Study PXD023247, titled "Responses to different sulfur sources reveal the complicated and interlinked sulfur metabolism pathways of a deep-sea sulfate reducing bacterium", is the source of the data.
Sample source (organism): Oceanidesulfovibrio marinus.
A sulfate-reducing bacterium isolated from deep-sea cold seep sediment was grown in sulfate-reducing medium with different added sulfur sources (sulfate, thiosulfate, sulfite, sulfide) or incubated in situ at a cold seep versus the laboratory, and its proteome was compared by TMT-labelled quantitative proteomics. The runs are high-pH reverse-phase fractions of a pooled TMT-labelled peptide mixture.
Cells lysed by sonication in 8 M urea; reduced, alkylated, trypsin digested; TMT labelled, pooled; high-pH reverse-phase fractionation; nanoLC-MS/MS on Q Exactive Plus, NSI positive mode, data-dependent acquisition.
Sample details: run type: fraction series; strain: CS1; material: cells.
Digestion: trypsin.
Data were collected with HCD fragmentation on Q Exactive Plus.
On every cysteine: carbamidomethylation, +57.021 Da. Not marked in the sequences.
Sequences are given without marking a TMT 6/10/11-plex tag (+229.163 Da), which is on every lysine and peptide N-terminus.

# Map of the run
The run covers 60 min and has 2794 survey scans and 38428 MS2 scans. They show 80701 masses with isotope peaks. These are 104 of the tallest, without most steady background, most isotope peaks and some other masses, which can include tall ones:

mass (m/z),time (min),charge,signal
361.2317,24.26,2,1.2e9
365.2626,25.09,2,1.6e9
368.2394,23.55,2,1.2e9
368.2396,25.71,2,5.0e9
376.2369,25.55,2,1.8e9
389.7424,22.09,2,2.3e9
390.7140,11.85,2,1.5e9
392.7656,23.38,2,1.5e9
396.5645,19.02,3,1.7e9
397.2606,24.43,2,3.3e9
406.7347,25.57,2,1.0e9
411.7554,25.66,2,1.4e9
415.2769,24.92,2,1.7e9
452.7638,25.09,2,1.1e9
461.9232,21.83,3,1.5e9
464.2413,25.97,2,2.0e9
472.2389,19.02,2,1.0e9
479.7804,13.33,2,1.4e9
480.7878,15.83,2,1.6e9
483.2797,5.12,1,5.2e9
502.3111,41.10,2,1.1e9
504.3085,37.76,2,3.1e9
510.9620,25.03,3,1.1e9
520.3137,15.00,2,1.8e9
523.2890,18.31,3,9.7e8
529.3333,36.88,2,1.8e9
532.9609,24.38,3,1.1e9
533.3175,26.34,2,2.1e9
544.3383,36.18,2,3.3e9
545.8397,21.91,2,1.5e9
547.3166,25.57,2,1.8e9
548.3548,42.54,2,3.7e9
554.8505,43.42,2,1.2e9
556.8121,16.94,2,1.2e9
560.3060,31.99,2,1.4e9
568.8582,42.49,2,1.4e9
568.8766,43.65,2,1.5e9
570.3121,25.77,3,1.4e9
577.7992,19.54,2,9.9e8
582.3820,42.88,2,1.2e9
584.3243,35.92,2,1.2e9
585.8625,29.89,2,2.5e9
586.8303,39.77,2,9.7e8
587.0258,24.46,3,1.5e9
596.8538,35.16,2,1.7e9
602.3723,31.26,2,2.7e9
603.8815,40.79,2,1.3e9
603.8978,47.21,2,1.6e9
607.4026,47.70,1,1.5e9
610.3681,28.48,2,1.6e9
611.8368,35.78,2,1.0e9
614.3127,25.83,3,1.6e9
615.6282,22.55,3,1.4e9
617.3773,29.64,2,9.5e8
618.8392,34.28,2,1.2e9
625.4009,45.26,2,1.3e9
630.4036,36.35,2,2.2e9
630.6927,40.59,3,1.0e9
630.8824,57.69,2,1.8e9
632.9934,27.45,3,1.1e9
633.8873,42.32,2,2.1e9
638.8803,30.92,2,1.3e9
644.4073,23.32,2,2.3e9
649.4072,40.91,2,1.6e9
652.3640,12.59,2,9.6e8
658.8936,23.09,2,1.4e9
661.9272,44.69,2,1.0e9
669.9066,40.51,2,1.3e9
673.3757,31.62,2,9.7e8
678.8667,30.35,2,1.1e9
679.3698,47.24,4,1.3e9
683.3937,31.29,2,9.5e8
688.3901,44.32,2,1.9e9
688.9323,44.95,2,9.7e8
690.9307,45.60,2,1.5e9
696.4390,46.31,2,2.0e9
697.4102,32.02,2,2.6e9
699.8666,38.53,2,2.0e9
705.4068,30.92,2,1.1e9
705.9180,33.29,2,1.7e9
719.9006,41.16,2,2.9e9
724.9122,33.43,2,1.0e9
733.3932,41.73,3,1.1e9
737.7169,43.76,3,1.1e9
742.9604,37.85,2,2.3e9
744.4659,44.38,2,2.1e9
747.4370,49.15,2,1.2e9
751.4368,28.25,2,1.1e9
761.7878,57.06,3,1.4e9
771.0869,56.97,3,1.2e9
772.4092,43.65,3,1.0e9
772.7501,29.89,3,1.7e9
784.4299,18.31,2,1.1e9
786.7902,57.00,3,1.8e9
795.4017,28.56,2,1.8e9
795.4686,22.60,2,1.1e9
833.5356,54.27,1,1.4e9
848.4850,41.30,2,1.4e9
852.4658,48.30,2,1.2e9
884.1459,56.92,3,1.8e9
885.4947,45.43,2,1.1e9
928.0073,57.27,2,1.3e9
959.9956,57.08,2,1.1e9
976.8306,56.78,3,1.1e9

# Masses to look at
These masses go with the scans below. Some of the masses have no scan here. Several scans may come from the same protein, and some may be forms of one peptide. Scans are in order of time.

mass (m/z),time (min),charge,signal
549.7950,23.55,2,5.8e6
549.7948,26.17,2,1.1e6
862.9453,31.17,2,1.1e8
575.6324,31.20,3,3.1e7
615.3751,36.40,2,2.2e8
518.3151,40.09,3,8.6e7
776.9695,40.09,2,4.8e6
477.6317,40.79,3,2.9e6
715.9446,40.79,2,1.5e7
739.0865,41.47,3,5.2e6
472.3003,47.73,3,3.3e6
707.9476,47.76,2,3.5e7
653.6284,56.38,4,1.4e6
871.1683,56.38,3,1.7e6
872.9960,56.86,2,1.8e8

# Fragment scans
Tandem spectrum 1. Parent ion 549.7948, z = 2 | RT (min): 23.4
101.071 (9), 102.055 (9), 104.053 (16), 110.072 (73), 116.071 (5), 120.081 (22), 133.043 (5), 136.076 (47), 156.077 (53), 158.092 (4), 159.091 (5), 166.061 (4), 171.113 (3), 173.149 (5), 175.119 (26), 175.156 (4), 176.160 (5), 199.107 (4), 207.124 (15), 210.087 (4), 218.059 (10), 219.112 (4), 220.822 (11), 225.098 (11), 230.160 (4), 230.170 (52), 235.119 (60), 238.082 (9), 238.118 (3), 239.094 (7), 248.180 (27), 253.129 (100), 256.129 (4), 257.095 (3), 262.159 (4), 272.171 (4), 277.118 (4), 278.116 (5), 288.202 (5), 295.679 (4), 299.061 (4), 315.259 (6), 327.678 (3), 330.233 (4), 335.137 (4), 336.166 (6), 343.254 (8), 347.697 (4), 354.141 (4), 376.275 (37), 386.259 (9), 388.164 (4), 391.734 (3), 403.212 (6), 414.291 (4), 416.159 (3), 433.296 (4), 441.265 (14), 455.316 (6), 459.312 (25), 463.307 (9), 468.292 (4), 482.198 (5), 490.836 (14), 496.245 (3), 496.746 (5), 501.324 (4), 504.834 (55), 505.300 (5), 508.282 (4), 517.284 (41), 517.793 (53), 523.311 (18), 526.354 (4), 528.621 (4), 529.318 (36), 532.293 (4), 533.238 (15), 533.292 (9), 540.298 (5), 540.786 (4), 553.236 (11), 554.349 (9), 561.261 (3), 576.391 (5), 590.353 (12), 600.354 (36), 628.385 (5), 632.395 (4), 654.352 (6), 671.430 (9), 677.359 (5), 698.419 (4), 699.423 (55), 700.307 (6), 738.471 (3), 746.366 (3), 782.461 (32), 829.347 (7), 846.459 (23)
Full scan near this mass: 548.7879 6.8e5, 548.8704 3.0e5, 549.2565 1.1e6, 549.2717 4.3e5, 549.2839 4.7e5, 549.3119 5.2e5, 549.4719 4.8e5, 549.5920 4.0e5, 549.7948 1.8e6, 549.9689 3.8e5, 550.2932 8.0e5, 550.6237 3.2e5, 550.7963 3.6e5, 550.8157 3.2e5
Peak identities:
156.077,y1
253.129,y2
343.254,b1
414.291,b2
529.318,b3
600.354,b4
699.423,b5
846.459,b6
235.119,y2-18
336.166,y3-64
782.461,b6-64
315.259,a1
501.324,a3
671.430,a5
517.793,precursor-64^2
540.786,precursor-18^2
104.053,imm(M)
110.072,imm(H)
230.170,tag ion
Putative peptide: LADAVM(ox)PH (prob. 99%)
From: Lon protease (lon, A0ABX6NC79)

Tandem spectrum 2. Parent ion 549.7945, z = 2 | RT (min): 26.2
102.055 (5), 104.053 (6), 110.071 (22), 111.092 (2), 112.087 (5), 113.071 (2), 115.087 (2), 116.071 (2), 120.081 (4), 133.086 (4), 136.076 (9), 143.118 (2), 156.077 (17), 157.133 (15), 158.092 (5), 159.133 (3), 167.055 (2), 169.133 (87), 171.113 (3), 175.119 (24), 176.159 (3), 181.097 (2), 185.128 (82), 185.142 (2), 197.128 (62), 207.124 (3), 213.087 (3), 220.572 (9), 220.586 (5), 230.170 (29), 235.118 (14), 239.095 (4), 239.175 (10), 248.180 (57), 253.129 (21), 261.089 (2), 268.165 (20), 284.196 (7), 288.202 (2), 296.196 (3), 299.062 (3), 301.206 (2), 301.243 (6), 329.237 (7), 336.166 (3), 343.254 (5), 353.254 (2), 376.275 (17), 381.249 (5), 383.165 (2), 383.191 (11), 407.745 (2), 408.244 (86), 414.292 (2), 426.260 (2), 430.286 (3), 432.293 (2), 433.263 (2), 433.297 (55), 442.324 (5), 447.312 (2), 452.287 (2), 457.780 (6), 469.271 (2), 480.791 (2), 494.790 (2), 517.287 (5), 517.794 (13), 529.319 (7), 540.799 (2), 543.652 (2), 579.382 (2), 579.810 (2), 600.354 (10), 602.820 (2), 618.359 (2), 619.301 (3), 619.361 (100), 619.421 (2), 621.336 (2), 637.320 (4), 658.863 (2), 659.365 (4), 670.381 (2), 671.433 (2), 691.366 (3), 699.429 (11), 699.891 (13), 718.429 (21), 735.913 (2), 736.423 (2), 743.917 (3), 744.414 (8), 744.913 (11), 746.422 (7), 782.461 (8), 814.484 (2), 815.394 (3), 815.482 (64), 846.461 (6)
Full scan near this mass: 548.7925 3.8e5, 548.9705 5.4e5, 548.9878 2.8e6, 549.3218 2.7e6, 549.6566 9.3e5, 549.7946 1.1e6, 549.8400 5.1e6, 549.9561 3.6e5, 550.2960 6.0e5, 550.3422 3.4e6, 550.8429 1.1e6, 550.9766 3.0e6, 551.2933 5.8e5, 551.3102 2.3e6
The same precursor as scan 1, but 3 min later. Shared peaks include that scan's b1, b2, b3, b4, b5, b6, y1 and y2.
Peak identities:
156.077,y1
253.129,y2
343.254,b1
414.292,b2
529.319,b3
600.354,b4
699.429,b5
846.461,b6
235.118,y2-18
336.166,y3-64
782.461,b6-64
671.433,a5
517.794,precursor-64^2
104.053,imm(M)
110.071,imm(H)
230.170,tag ion
Putative peptide: LADAVM(ox)PH (prob. 85%)
From: Lon protease (lon, A0ABX6NC79)

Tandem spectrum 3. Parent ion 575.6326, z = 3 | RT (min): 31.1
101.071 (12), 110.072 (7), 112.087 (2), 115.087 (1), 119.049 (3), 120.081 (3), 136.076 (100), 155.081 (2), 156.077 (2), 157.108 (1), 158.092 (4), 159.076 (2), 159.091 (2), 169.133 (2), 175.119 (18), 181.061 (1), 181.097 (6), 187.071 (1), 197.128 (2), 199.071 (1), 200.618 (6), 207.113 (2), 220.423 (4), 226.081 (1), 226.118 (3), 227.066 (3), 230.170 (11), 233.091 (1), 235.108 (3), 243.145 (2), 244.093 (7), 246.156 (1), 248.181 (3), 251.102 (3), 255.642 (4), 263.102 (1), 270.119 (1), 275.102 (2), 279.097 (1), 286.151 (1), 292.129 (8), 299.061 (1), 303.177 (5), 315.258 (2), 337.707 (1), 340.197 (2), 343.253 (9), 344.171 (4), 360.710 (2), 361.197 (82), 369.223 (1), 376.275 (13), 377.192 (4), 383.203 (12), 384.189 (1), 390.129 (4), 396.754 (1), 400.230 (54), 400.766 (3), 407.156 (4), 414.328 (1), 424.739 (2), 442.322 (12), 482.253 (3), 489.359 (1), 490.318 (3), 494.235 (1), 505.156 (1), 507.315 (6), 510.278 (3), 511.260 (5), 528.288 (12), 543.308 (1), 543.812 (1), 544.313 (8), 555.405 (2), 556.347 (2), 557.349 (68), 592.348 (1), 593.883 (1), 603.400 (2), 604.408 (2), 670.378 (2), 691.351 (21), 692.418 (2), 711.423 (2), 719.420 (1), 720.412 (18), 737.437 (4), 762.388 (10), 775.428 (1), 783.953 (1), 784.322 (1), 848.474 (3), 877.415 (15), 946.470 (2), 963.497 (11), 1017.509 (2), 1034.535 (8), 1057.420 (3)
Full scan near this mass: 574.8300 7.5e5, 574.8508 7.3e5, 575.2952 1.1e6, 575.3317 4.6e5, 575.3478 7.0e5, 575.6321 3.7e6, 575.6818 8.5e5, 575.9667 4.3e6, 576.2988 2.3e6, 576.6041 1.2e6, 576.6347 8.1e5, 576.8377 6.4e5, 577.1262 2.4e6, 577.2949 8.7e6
Peak identities:
175.119,y1
246.156,y2
303.177,y3
400.230,y4
200.618,y4^2
528.288,y5
691.351,y6
762.388,y7
877.415,y8
343.253,b1
442.322,b2
557.349,b3
720.412,b4
848.474,b5
963.497,b6
1034.535,b7
157.108,y1-18
158.092,y1-17
286.151,y3-17
383.203,y4-17
511.260,y5-17
494.235,y9-18^2
946.470,b6-17
1017.509,b7-17
315.258,a1
414.328,a2
692.418,a4
155.081,internal PG
159.076,internal DA-28
187.071,internal DA
207.113,internal AY-28
226.118,internal QP
235.108,internal AY
244.093,internal QD
251.102,internal DY-28
279.097,internal DY
292.129,internal YQ
407.156,internal DYQ
101.071,imm(Q)
112.087,imm(R-17)
136.076,imm(Y)
230.170,tag ion
Putative peptide: LVDYQDAYQPGAR (prob. 99%)
From: Aminotransferase class V-fold PLP-dependent enzyme (E8L03_05580, A0ABX6NCW0)

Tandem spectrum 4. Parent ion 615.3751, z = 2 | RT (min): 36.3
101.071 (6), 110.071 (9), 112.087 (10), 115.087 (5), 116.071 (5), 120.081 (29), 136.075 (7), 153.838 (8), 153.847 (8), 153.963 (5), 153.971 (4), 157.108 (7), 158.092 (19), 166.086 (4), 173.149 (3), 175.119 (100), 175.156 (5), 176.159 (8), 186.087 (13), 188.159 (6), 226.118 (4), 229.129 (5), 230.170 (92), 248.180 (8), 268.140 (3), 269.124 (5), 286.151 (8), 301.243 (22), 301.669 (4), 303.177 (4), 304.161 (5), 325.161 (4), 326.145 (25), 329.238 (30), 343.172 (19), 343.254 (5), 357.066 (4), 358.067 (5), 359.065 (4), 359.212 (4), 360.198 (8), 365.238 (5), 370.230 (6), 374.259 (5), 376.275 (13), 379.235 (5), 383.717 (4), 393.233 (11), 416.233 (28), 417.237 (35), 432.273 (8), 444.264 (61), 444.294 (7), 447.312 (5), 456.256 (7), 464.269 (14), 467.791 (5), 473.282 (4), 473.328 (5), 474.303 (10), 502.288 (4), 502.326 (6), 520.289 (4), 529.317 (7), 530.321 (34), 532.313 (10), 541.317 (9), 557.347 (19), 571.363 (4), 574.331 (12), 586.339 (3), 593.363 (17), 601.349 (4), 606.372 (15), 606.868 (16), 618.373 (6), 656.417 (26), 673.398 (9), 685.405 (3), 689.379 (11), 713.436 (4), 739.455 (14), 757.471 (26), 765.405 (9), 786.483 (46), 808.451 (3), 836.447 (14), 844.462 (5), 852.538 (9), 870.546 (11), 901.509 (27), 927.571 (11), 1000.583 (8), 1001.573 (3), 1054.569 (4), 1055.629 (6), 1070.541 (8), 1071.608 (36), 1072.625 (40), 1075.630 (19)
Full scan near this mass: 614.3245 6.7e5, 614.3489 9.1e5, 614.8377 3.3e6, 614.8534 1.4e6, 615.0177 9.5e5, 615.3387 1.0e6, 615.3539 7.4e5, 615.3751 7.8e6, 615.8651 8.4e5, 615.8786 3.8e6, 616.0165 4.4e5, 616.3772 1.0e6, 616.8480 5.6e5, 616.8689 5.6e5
Peak identities:
175.119,y1
303.177,y2
360.198,y3
473.282,y4
574.331,y5
673.398,y6
786.483,y7
901.509,y8
329.238,b1
444.264,b2
557.347,b3
656.417,b4
757.471,b5
870.546,b6
927.571,b7
1055.629,b8
157.108,y1-18
158.092,y1-17
286.151,y2-17
343.172,y3-17
456.256,y4-17
739.455,b5-18
852.538,b6-18
301.243,a1
606.372,precursor-18^2
186.087,internal GQ
101.071,imm(Q)
112.087,imm(R-17)
230.170,tag ion
606.868,precursor-18^2 M+1
Putative peptide: VDLVTIGQR (prob. 99%)
From: Aminotransferase class V-fold PLP-dependent enzyme (E8L03_05580, A0ABX6NCW0)

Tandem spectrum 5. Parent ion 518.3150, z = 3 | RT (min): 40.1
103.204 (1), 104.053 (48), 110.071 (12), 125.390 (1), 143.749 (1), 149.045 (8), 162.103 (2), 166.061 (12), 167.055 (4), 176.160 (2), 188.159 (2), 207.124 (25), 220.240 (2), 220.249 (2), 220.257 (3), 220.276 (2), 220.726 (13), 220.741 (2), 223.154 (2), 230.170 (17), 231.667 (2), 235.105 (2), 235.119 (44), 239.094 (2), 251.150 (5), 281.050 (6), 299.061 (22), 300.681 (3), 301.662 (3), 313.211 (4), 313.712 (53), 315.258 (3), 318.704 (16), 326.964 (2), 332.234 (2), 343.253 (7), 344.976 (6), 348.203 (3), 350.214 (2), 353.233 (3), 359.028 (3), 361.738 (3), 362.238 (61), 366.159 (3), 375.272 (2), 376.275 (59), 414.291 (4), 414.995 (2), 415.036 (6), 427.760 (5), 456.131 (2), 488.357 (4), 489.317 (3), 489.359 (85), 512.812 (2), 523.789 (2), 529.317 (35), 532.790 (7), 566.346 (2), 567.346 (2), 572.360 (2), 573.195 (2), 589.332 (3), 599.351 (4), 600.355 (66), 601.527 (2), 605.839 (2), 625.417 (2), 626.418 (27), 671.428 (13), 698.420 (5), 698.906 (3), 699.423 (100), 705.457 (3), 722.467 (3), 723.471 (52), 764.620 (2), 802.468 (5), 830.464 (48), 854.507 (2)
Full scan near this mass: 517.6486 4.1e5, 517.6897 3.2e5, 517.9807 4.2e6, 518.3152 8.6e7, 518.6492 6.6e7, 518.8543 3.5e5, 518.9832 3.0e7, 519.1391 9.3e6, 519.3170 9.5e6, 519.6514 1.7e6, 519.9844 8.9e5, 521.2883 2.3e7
Against scan 1, this peptide measures about 454.35 Da heavier. Shared peaks include scan 1's b1, b2, b3, b4 and b5.
Peak identities:
376.275,y1
489.359,y2
626.418,y3
313.712,y3^2
723.471,y4
362.238,y4^2
854.507,y5
427.760,y5^2
512.812,y7^2
605.839,y9^2
343.253,b1
414.291,b2
529.317,b3
600.355,b4
699.423,b5
830.464,b6
532.790,b8^2
589.332,b9^2
705.457,y4-18
523.789,b8-18^2
315.258,a1
572.360,a4
671.428,a5
802.468,a6
207.124,internal PH-28
223.154,internal HL-28
235.119,internal PH
251.150,internal HL
348.203,internal PHL
366.159,internal MPH
104.053,imm(M)
110.071,imm(H)
230.170,tag ion
Putative peptide: LADAVMPHLK (prob. 99%)
From: Lon protease (lon, A0ABX6NC79)

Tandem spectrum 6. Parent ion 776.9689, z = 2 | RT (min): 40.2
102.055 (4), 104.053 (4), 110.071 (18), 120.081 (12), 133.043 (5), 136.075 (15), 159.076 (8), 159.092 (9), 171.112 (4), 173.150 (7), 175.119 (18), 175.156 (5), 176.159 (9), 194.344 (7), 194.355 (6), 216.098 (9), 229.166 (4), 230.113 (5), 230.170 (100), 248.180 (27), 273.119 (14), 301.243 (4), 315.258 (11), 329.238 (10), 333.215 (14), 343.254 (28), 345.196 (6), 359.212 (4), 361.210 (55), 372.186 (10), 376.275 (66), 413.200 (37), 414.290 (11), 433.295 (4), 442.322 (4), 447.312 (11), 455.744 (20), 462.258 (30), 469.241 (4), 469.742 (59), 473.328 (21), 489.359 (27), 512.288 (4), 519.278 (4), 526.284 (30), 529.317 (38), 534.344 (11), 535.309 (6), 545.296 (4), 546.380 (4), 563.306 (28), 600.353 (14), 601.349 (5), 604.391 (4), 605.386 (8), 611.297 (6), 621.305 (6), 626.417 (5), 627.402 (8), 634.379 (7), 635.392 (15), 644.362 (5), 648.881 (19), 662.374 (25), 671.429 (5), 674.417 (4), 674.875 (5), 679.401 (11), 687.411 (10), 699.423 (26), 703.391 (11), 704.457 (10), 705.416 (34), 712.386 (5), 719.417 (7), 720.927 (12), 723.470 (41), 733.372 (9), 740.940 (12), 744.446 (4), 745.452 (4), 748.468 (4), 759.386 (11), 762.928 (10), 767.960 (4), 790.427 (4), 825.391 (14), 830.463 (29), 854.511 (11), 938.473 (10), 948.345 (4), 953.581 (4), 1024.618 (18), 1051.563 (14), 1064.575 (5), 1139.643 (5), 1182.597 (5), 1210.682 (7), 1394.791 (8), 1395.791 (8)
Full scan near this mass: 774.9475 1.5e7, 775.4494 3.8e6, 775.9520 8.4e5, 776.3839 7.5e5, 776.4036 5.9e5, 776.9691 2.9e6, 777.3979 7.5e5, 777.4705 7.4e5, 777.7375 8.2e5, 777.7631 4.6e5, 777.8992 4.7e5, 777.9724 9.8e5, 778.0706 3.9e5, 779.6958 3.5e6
The same neutral mass as scan 5, in a different charge state and at about the same time. The peaks in common include scan 5's b4, b5, b6, y1, y2, y3, y4 and y5.
Peak identities:
376.275,y1
489.359,y2
626.417,y3
723.470,y4
854.511,y5
953.581,y6
1024.618,y7
1139.643,y8
1210.682,y9
343.254,b1
414.290,b2
529.317,b3
600.353,b4
699.423,b5
830.463,b6
1064.575,b8
315.258,a1
671.429,a5
767.960,precursor-18^2
104.053,imm(M)
110.071,imm(H)
230.170,tag ion
Putative peptide: LADAVMPHLK (prob. 99%)
From: Lon protease (lon, A0ABX6NC79)

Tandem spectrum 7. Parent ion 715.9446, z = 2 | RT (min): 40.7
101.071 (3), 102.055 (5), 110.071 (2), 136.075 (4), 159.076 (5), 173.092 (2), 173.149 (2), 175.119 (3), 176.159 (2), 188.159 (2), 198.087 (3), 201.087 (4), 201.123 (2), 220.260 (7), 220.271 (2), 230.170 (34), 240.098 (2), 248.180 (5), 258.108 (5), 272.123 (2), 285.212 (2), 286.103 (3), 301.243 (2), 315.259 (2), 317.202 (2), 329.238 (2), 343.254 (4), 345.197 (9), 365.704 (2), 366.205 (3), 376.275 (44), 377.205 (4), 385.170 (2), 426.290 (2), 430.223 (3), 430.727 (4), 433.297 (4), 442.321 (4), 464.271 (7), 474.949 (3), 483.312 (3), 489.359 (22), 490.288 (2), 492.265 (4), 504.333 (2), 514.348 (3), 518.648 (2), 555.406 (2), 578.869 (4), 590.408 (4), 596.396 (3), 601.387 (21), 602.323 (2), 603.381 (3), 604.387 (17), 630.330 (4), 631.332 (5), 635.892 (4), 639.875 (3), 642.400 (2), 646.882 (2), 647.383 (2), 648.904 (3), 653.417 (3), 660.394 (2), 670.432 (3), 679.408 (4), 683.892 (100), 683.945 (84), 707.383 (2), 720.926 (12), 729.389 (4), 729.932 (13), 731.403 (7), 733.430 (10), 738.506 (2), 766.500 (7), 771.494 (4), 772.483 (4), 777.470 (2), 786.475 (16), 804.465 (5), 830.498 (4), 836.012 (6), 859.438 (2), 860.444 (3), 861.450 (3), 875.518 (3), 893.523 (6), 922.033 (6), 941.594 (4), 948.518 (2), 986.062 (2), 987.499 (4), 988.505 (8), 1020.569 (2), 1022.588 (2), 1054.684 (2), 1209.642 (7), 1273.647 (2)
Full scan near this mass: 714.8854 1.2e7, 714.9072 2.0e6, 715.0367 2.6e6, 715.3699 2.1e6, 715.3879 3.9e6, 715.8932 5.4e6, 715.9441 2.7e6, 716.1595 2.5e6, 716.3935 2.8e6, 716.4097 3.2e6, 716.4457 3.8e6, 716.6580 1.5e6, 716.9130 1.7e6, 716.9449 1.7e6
Peak identities:
376.275,y1
433.297,y2
504.333,y3
601.387,y4
771.494,y6
941.594,y8
1054.684,y9
377.205,b1
490.288,b2
660.394,b4
830.498,b6
426.290,b2-64
483.312,b3-64
596.396,b4-64
653.417,b5-64
766.500,b6-64
683.945,precursor-64^2
230.170,tag ion
Putative peptide: M(ox)LGLGLPAGK (prob. 80%)
From: Aminotransferase class V-fold PLP-dependent enzyme (E8L03_05580, A0ABX6NCW0), if the peptide is right

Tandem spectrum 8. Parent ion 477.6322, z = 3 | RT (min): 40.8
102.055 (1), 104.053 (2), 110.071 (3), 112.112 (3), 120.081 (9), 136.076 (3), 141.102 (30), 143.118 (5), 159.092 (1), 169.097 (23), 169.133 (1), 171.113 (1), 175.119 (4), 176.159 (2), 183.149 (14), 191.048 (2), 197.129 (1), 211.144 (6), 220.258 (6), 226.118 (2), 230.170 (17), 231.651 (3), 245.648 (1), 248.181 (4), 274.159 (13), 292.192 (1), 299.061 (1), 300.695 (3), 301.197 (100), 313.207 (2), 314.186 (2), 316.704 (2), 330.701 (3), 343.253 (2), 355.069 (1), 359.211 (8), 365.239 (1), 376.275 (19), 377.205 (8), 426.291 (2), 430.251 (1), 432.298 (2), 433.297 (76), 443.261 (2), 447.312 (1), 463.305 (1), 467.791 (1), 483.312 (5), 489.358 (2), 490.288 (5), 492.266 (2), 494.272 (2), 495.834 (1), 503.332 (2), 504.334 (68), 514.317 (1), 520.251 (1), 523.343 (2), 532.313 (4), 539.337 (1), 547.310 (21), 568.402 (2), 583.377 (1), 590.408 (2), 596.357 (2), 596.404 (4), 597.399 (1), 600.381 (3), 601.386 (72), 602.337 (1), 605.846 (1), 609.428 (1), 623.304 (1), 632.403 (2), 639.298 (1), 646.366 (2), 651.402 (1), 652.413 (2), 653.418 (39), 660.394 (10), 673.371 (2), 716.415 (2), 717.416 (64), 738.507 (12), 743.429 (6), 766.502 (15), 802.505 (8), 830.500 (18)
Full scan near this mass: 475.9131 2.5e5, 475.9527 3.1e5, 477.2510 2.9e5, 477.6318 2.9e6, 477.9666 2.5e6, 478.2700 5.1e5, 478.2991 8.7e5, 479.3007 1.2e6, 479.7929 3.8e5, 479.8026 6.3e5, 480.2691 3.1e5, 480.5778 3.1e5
Peak identities:
376.275,y1
433.297,y2
504.334,y3
601.386,y4
301.197,y4^2
377.205,b1
490.288,b2
547.310,b3
660.394,b4
717.416,b5
830.500,b6
583.377,y4-18
426.291,b2-64
483.312,b3-64
653.418,b5-64
766.502,b6-64
632.403,a4
802.505,a6
141.102,internal PA-28
143.118,internal LG-28
169.097,internal PA
171.113,internal LG
183.149,internal LP-28
211.144,internal LP
226.118,internal PAG
104.053,imm(M)
230.170,tag ion
Putative peptide: M(ox)LGLGLPAGK (prob. 99%)
From: Aminotransferase class V-fold PLP-dependent enzyme (E8L03_05580, A0ABX6NCW0)

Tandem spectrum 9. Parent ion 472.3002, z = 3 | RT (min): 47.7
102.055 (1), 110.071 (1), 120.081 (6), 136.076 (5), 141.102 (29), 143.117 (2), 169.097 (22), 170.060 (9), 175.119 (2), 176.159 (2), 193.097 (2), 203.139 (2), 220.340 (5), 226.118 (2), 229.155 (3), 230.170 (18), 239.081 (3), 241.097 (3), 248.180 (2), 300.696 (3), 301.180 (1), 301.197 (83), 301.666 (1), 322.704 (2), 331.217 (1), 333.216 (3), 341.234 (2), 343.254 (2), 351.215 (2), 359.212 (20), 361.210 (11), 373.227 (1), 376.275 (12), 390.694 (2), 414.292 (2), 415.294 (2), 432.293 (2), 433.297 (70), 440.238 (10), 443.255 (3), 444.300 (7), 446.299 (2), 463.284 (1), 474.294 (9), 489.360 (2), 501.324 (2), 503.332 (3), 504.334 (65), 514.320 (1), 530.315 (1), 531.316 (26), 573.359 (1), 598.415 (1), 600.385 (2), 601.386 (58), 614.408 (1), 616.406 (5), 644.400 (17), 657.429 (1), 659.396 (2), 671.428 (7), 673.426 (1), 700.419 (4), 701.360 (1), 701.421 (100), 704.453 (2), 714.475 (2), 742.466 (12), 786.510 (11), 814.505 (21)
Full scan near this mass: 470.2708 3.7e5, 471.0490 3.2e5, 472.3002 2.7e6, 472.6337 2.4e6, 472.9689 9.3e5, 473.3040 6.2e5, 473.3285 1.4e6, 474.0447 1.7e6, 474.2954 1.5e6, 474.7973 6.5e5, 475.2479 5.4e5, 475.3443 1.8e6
Compared with scan 8, this peptide measures about 16.00 Da lighter. The peaks in common include scan 8's y1, y2, y3, y4 and y4^2. Shifted by that mass: scan 8's b1 to 361.210, b2 to 474.294, b3 to 531.316, b4 to 644.400, b5 to 701.421.
Peak identities:
376.275,y1
433.297,y2
504.334,y3
601.386,y4
301.197,y4^2
714.475,y5
361.210,b1
474.294,b2
531.316,b3
644.400,b4
701.421,b5
814.505,b6
333.216,a1
446.299,a2
616.406,a4
673.426,a5
786.510,a6
141.102,internal PA-28
169.097,internal PA
226.118,internal PAG
230.170,tag ion
Putative peptide: MLGLGLPAGK (prob. 99%)
From: Aminotransferase class V-fold PLP-dependent enzyme (E8L03_05580, A0ABX6NCW0)

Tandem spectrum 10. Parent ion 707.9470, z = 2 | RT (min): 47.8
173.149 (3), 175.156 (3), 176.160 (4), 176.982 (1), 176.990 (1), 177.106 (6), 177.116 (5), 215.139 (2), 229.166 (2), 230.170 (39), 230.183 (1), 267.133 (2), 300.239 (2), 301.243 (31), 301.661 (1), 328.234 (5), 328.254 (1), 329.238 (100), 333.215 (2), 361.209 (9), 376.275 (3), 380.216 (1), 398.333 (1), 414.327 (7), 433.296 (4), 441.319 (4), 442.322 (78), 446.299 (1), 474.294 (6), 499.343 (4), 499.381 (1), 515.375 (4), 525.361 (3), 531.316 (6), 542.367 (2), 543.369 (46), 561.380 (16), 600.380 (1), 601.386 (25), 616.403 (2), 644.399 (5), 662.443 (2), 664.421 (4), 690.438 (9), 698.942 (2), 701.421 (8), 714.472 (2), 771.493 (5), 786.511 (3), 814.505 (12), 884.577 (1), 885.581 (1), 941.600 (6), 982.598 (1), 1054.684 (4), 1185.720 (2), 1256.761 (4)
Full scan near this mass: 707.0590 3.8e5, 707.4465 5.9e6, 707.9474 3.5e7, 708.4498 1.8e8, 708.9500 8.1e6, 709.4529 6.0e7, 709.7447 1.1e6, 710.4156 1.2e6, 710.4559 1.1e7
Same neutral mass as scan 9, in a different charge state and at about the same time. Recurring here: scan 9's b3, b4, b5, b6, y1, y2, y4 and y5.
Peak identities:
376.275,y1
433.296,y2
601.386,y4
714.472,y5
771.493,y6
884.577,y7
941.600,y8
1054.684,y9
361.209,b1
474.294,b2
531.316,b3
644.399,b4
701.421,b5
814.505,b6
982.598,b8
333.215,a1
446.299,a2
616.403,a4
786.511,a6
698.942,precursor-18^2
230.170,tag ion
885.581,y7 M+1
Putative peptide: MLGLGLPAGK (prob. 99%)
From: Aminotransferase class V-fold PLP-dependent enzyme (E8L03_05580, A0ABX6NCW0)

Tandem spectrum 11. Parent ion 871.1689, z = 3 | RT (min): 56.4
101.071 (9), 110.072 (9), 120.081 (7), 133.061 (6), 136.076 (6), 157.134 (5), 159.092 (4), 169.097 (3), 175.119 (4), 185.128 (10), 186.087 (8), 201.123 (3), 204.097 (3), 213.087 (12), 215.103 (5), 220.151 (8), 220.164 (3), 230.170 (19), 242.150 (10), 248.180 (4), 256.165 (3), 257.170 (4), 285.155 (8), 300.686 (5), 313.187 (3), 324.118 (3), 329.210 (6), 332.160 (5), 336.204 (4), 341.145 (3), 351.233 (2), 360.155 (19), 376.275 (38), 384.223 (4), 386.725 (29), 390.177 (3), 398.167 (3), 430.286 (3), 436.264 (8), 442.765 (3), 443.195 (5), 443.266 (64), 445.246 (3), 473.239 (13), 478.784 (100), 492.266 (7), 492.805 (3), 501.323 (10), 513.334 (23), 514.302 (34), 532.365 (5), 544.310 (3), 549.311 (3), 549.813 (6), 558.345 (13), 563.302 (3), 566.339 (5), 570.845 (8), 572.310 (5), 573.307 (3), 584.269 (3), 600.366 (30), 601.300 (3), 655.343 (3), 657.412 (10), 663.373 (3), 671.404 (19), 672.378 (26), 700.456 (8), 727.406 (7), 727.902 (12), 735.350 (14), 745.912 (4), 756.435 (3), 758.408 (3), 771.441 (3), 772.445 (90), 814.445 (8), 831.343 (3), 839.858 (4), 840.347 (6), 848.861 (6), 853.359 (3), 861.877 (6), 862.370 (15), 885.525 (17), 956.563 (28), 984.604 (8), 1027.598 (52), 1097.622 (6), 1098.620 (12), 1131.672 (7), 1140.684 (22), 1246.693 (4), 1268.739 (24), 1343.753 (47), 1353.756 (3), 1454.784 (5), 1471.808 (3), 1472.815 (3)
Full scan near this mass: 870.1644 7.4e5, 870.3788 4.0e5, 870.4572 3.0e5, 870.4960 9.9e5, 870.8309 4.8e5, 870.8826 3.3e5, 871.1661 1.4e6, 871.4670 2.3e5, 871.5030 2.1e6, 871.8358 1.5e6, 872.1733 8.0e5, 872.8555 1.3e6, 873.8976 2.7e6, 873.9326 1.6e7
Peak identities:
376.275,y1
513.334,y2
257.170,y2^2
600.366,y3
300.686,y3^2
671.404,y4
336.204,y4^2
386.725,y5^2
436.264,y6^2
984.604,y7
492.805,y7^2
1131.672,y8
566.339,y8^2
1246.693,y9
1343.753,y10
672.378,y10^2
1471.808,y11
558.345,b4
657.412,b5
772.445,b6
885.525,b7
956.563,b8
1027.598,b9
1140.684,b10
1268.739,b11
663.373,y10-18^2
1454.784,y11-17
727.406,y11-18^2
727.902,y11-17^2
157.134,internal LA-28
185.128,internal LA
201.123,internal SI
213.087,internal PD
215.103,internal VD
242.150,internal IQ
256.165,internal LAA
313.187,internal AIQ
341.145,internal QPD
360.155,internal PDF
384.223,internal AAIQ
473.239,internal PDFL
572.310,internal PDFLV
101.071,imm(Q)
110.072,imm(H)
120.081,imm(F)
230.170,tag ion
1472.815,y11 M+1
Putative peptide: GASIVDLAAIQPDFLVTASHK (prob. 99%)
From: Aminotransferase class V-fold PLP-dependent enzyme (E8L03_05580, A0ABX6NCW0)

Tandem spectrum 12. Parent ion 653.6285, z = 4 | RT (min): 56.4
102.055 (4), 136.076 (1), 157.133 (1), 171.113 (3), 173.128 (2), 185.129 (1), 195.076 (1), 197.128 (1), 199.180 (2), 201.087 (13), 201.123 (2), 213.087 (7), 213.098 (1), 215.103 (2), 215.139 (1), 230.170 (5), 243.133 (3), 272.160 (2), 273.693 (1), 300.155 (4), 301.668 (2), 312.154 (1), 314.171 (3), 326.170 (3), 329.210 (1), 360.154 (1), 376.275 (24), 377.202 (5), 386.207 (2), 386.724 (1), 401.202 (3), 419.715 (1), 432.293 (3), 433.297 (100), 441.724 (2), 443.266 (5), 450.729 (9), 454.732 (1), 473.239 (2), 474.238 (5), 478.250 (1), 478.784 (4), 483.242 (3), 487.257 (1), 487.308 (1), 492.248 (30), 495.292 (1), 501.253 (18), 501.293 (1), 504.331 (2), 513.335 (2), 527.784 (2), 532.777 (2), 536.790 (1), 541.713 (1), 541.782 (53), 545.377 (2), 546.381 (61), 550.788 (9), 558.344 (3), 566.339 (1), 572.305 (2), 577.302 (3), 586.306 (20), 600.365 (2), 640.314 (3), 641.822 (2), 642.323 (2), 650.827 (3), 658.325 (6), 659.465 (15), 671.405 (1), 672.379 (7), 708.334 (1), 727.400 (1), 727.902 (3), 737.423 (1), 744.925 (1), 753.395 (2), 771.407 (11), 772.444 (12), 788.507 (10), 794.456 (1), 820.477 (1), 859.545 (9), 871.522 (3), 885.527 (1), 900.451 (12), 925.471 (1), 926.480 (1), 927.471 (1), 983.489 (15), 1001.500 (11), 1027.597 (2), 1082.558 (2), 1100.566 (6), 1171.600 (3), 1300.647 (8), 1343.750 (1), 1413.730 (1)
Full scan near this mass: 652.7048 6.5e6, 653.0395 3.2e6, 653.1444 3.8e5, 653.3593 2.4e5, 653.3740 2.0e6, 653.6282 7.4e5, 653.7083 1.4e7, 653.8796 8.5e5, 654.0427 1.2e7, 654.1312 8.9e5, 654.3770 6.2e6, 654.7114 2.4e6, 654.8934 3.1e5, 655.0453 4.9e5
The same neutral mass as scan 11, in a different charge state and at about the same time. The peaks in common include scan 11's b9, y1, y2, y3, y4, y8^2, y10 and y10^2.
Peak identities:
376.275,y1
513.335,y2
600.365,y3
671.405,y4
871.522,y6
566.339,y8^2
1343.750,y10
672.379,y10^2
558.344,b4
772.444,b6
885.527,b7
1027.597,b9
727.400,y11-18^2
230.170,tag ion
Putative peptide: GASIVDLAAIQPDFLVTASHK (prob. 90%)
From: Aminotransferase class V-fold PLP-dependent enzyme (E8L03_05580, A0ABX6NCW0)

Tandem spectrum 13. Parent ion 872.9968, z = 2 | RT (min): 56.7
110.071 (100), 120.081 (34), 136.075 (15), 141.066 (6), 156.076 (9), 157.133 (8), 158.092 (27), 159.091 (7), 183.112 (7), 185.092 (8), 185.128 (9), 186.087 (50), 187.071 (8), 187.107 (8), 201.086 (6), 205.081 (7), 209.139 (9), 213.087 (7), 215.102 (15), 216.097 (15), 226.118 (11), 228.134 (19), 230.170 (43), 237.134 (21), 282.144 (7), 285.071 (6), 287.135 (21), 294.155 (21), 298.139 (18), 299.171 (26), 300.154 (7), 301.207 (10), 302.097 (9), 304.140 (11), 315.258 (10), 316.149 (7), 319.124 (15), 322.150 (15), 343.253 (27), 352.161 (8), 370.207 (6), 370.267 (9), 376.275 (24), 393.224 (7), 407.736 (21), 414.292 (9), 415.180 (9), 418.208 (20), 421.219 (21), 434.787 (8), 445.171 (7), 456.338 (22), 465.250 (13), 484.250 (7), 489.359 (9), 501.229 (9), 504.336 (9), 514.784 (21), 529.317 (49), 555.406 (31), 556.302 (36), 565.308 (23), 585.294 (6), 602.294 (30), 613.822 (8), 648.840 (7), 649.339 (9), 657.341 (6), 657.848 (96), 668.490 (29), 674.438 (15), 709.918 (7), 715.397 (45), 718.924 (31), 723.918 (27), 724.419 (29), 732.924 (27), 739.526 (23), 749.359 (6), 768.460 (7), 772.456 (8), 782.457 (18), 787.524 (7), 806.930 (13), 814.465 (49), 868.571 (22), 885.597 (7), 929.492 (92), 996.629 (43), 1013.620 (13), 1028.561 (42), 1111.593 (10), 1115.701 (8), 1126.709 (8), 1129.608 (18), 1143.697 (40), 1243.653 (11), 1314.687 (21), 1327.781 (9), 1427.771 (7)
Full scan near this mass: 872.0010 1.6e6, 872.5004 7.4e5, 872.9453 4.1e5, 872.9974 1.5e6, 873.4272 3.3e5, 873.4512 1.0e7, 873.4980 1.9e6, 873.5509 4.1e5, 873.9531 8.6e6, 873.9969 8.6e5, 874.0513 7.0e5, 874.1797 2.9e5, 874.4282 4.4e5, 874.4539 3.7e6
Peak identities:
418.208,y3
602.294,y5
749.359,y6
343.253,b1
456.338,b2
555.406,b3
668.490,b4
739.526,b5
868.571,b6
996.629,b7
1143.697,b8
1327.781,b10
732.924,b11^2
782.457,b12^2
723.918,b11-18^2
315.258,a1
1115.701,a8
304.140,internal PSH-18
322.150,internal PSH
421.219,internal PSHV
110.071,imm(H)
120.081,imm(F)
136.075,imm(Y)
230.170,tag ion
724.419,b11-18^2 M+1
Putative peptide: ILVLAEQFPSHVY (prob. 99%)
From: Aminotransferase class V-fold PLP-dependent enzyme (E8L03_05580, A0ABX6NCW0)

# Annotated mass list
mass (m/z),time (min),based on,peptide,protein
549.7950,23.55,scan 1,LADAVM(ox)PH,lon
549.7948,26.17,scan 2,LADAVM(ox)PH,lon
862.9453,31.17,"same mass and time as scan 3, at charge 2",LVDYQDAYQPGAR,Aminotransferase class V-fold PLP-dependent enzyme (A0ABX6NCW0)
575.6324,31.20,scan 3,LVDYQDAYQPGAR,Aminotransferase class V-fold PLP-dependent enzyme (A0ABX6NCW0)
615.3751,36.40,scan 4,VDLVTIGQR,Aminotransferase class V-fold PLP-dependent enzyme (A0ABX6NCW0)
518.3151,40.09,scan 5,LADAVMPHLK,lon
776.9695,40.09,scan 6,LADAVMPHLK,lon
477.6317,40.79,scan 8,M(ox)LGLGLPAGK,Aminotransferase class V-fold PLP-dependent enzyme (A0ABX6NCW0)
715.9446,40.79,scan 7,M(ox)LGLGLPAGK (uncertain),"Aminotransferase class V-fold PLP-dependent enzyme (A0ABX6NCW0), if the peptide is right"
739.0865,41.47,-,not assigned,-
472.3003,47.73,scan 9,MLGLGLPAGK,Aminotransferase class V-fold PLP-dependent enzyme (A0ABX6NCW0)
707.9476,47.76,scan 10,MLGLGLPAGK,Aminotransferase class V-fold PLP-dependent enzyme (A0ABX6NCW0)
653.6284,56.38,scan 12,GASIVDLAAIQPDFLVTASHK,Aminotransferase class V-fold PLP-dependent enzyme (A0ABX6NCW0)
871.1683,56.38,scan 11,GASIVDLAAIQPDFLVTASHK,Aminotransferase class V-fold PLP-dependent enzyme (A0ABX6NCW0)
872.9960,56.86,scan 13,ILVLAEQFPSHVY,Aminotransferase class V-fold PLP-dependent enzyme (A0ABX6NCW0)

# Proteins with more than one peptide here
- Scans 1, 2, 5 and 6: 2 peptides of Lon protease (lon, A0ABX6NC79). These scans cover residues 177-186 of its 822 residues.
- Scans 3, 4, 8, 9, 10, 11, 12 and 13: 5 peptides of Aminotransferase class V-fold PLP-dependent enzyme (E8L03_05580, A0ABX6NCW0). These scans cover residues 99-111, 165-173, 190-210, 249-261 and 324-333 of its 381 residues. Scan 7 may belong here too.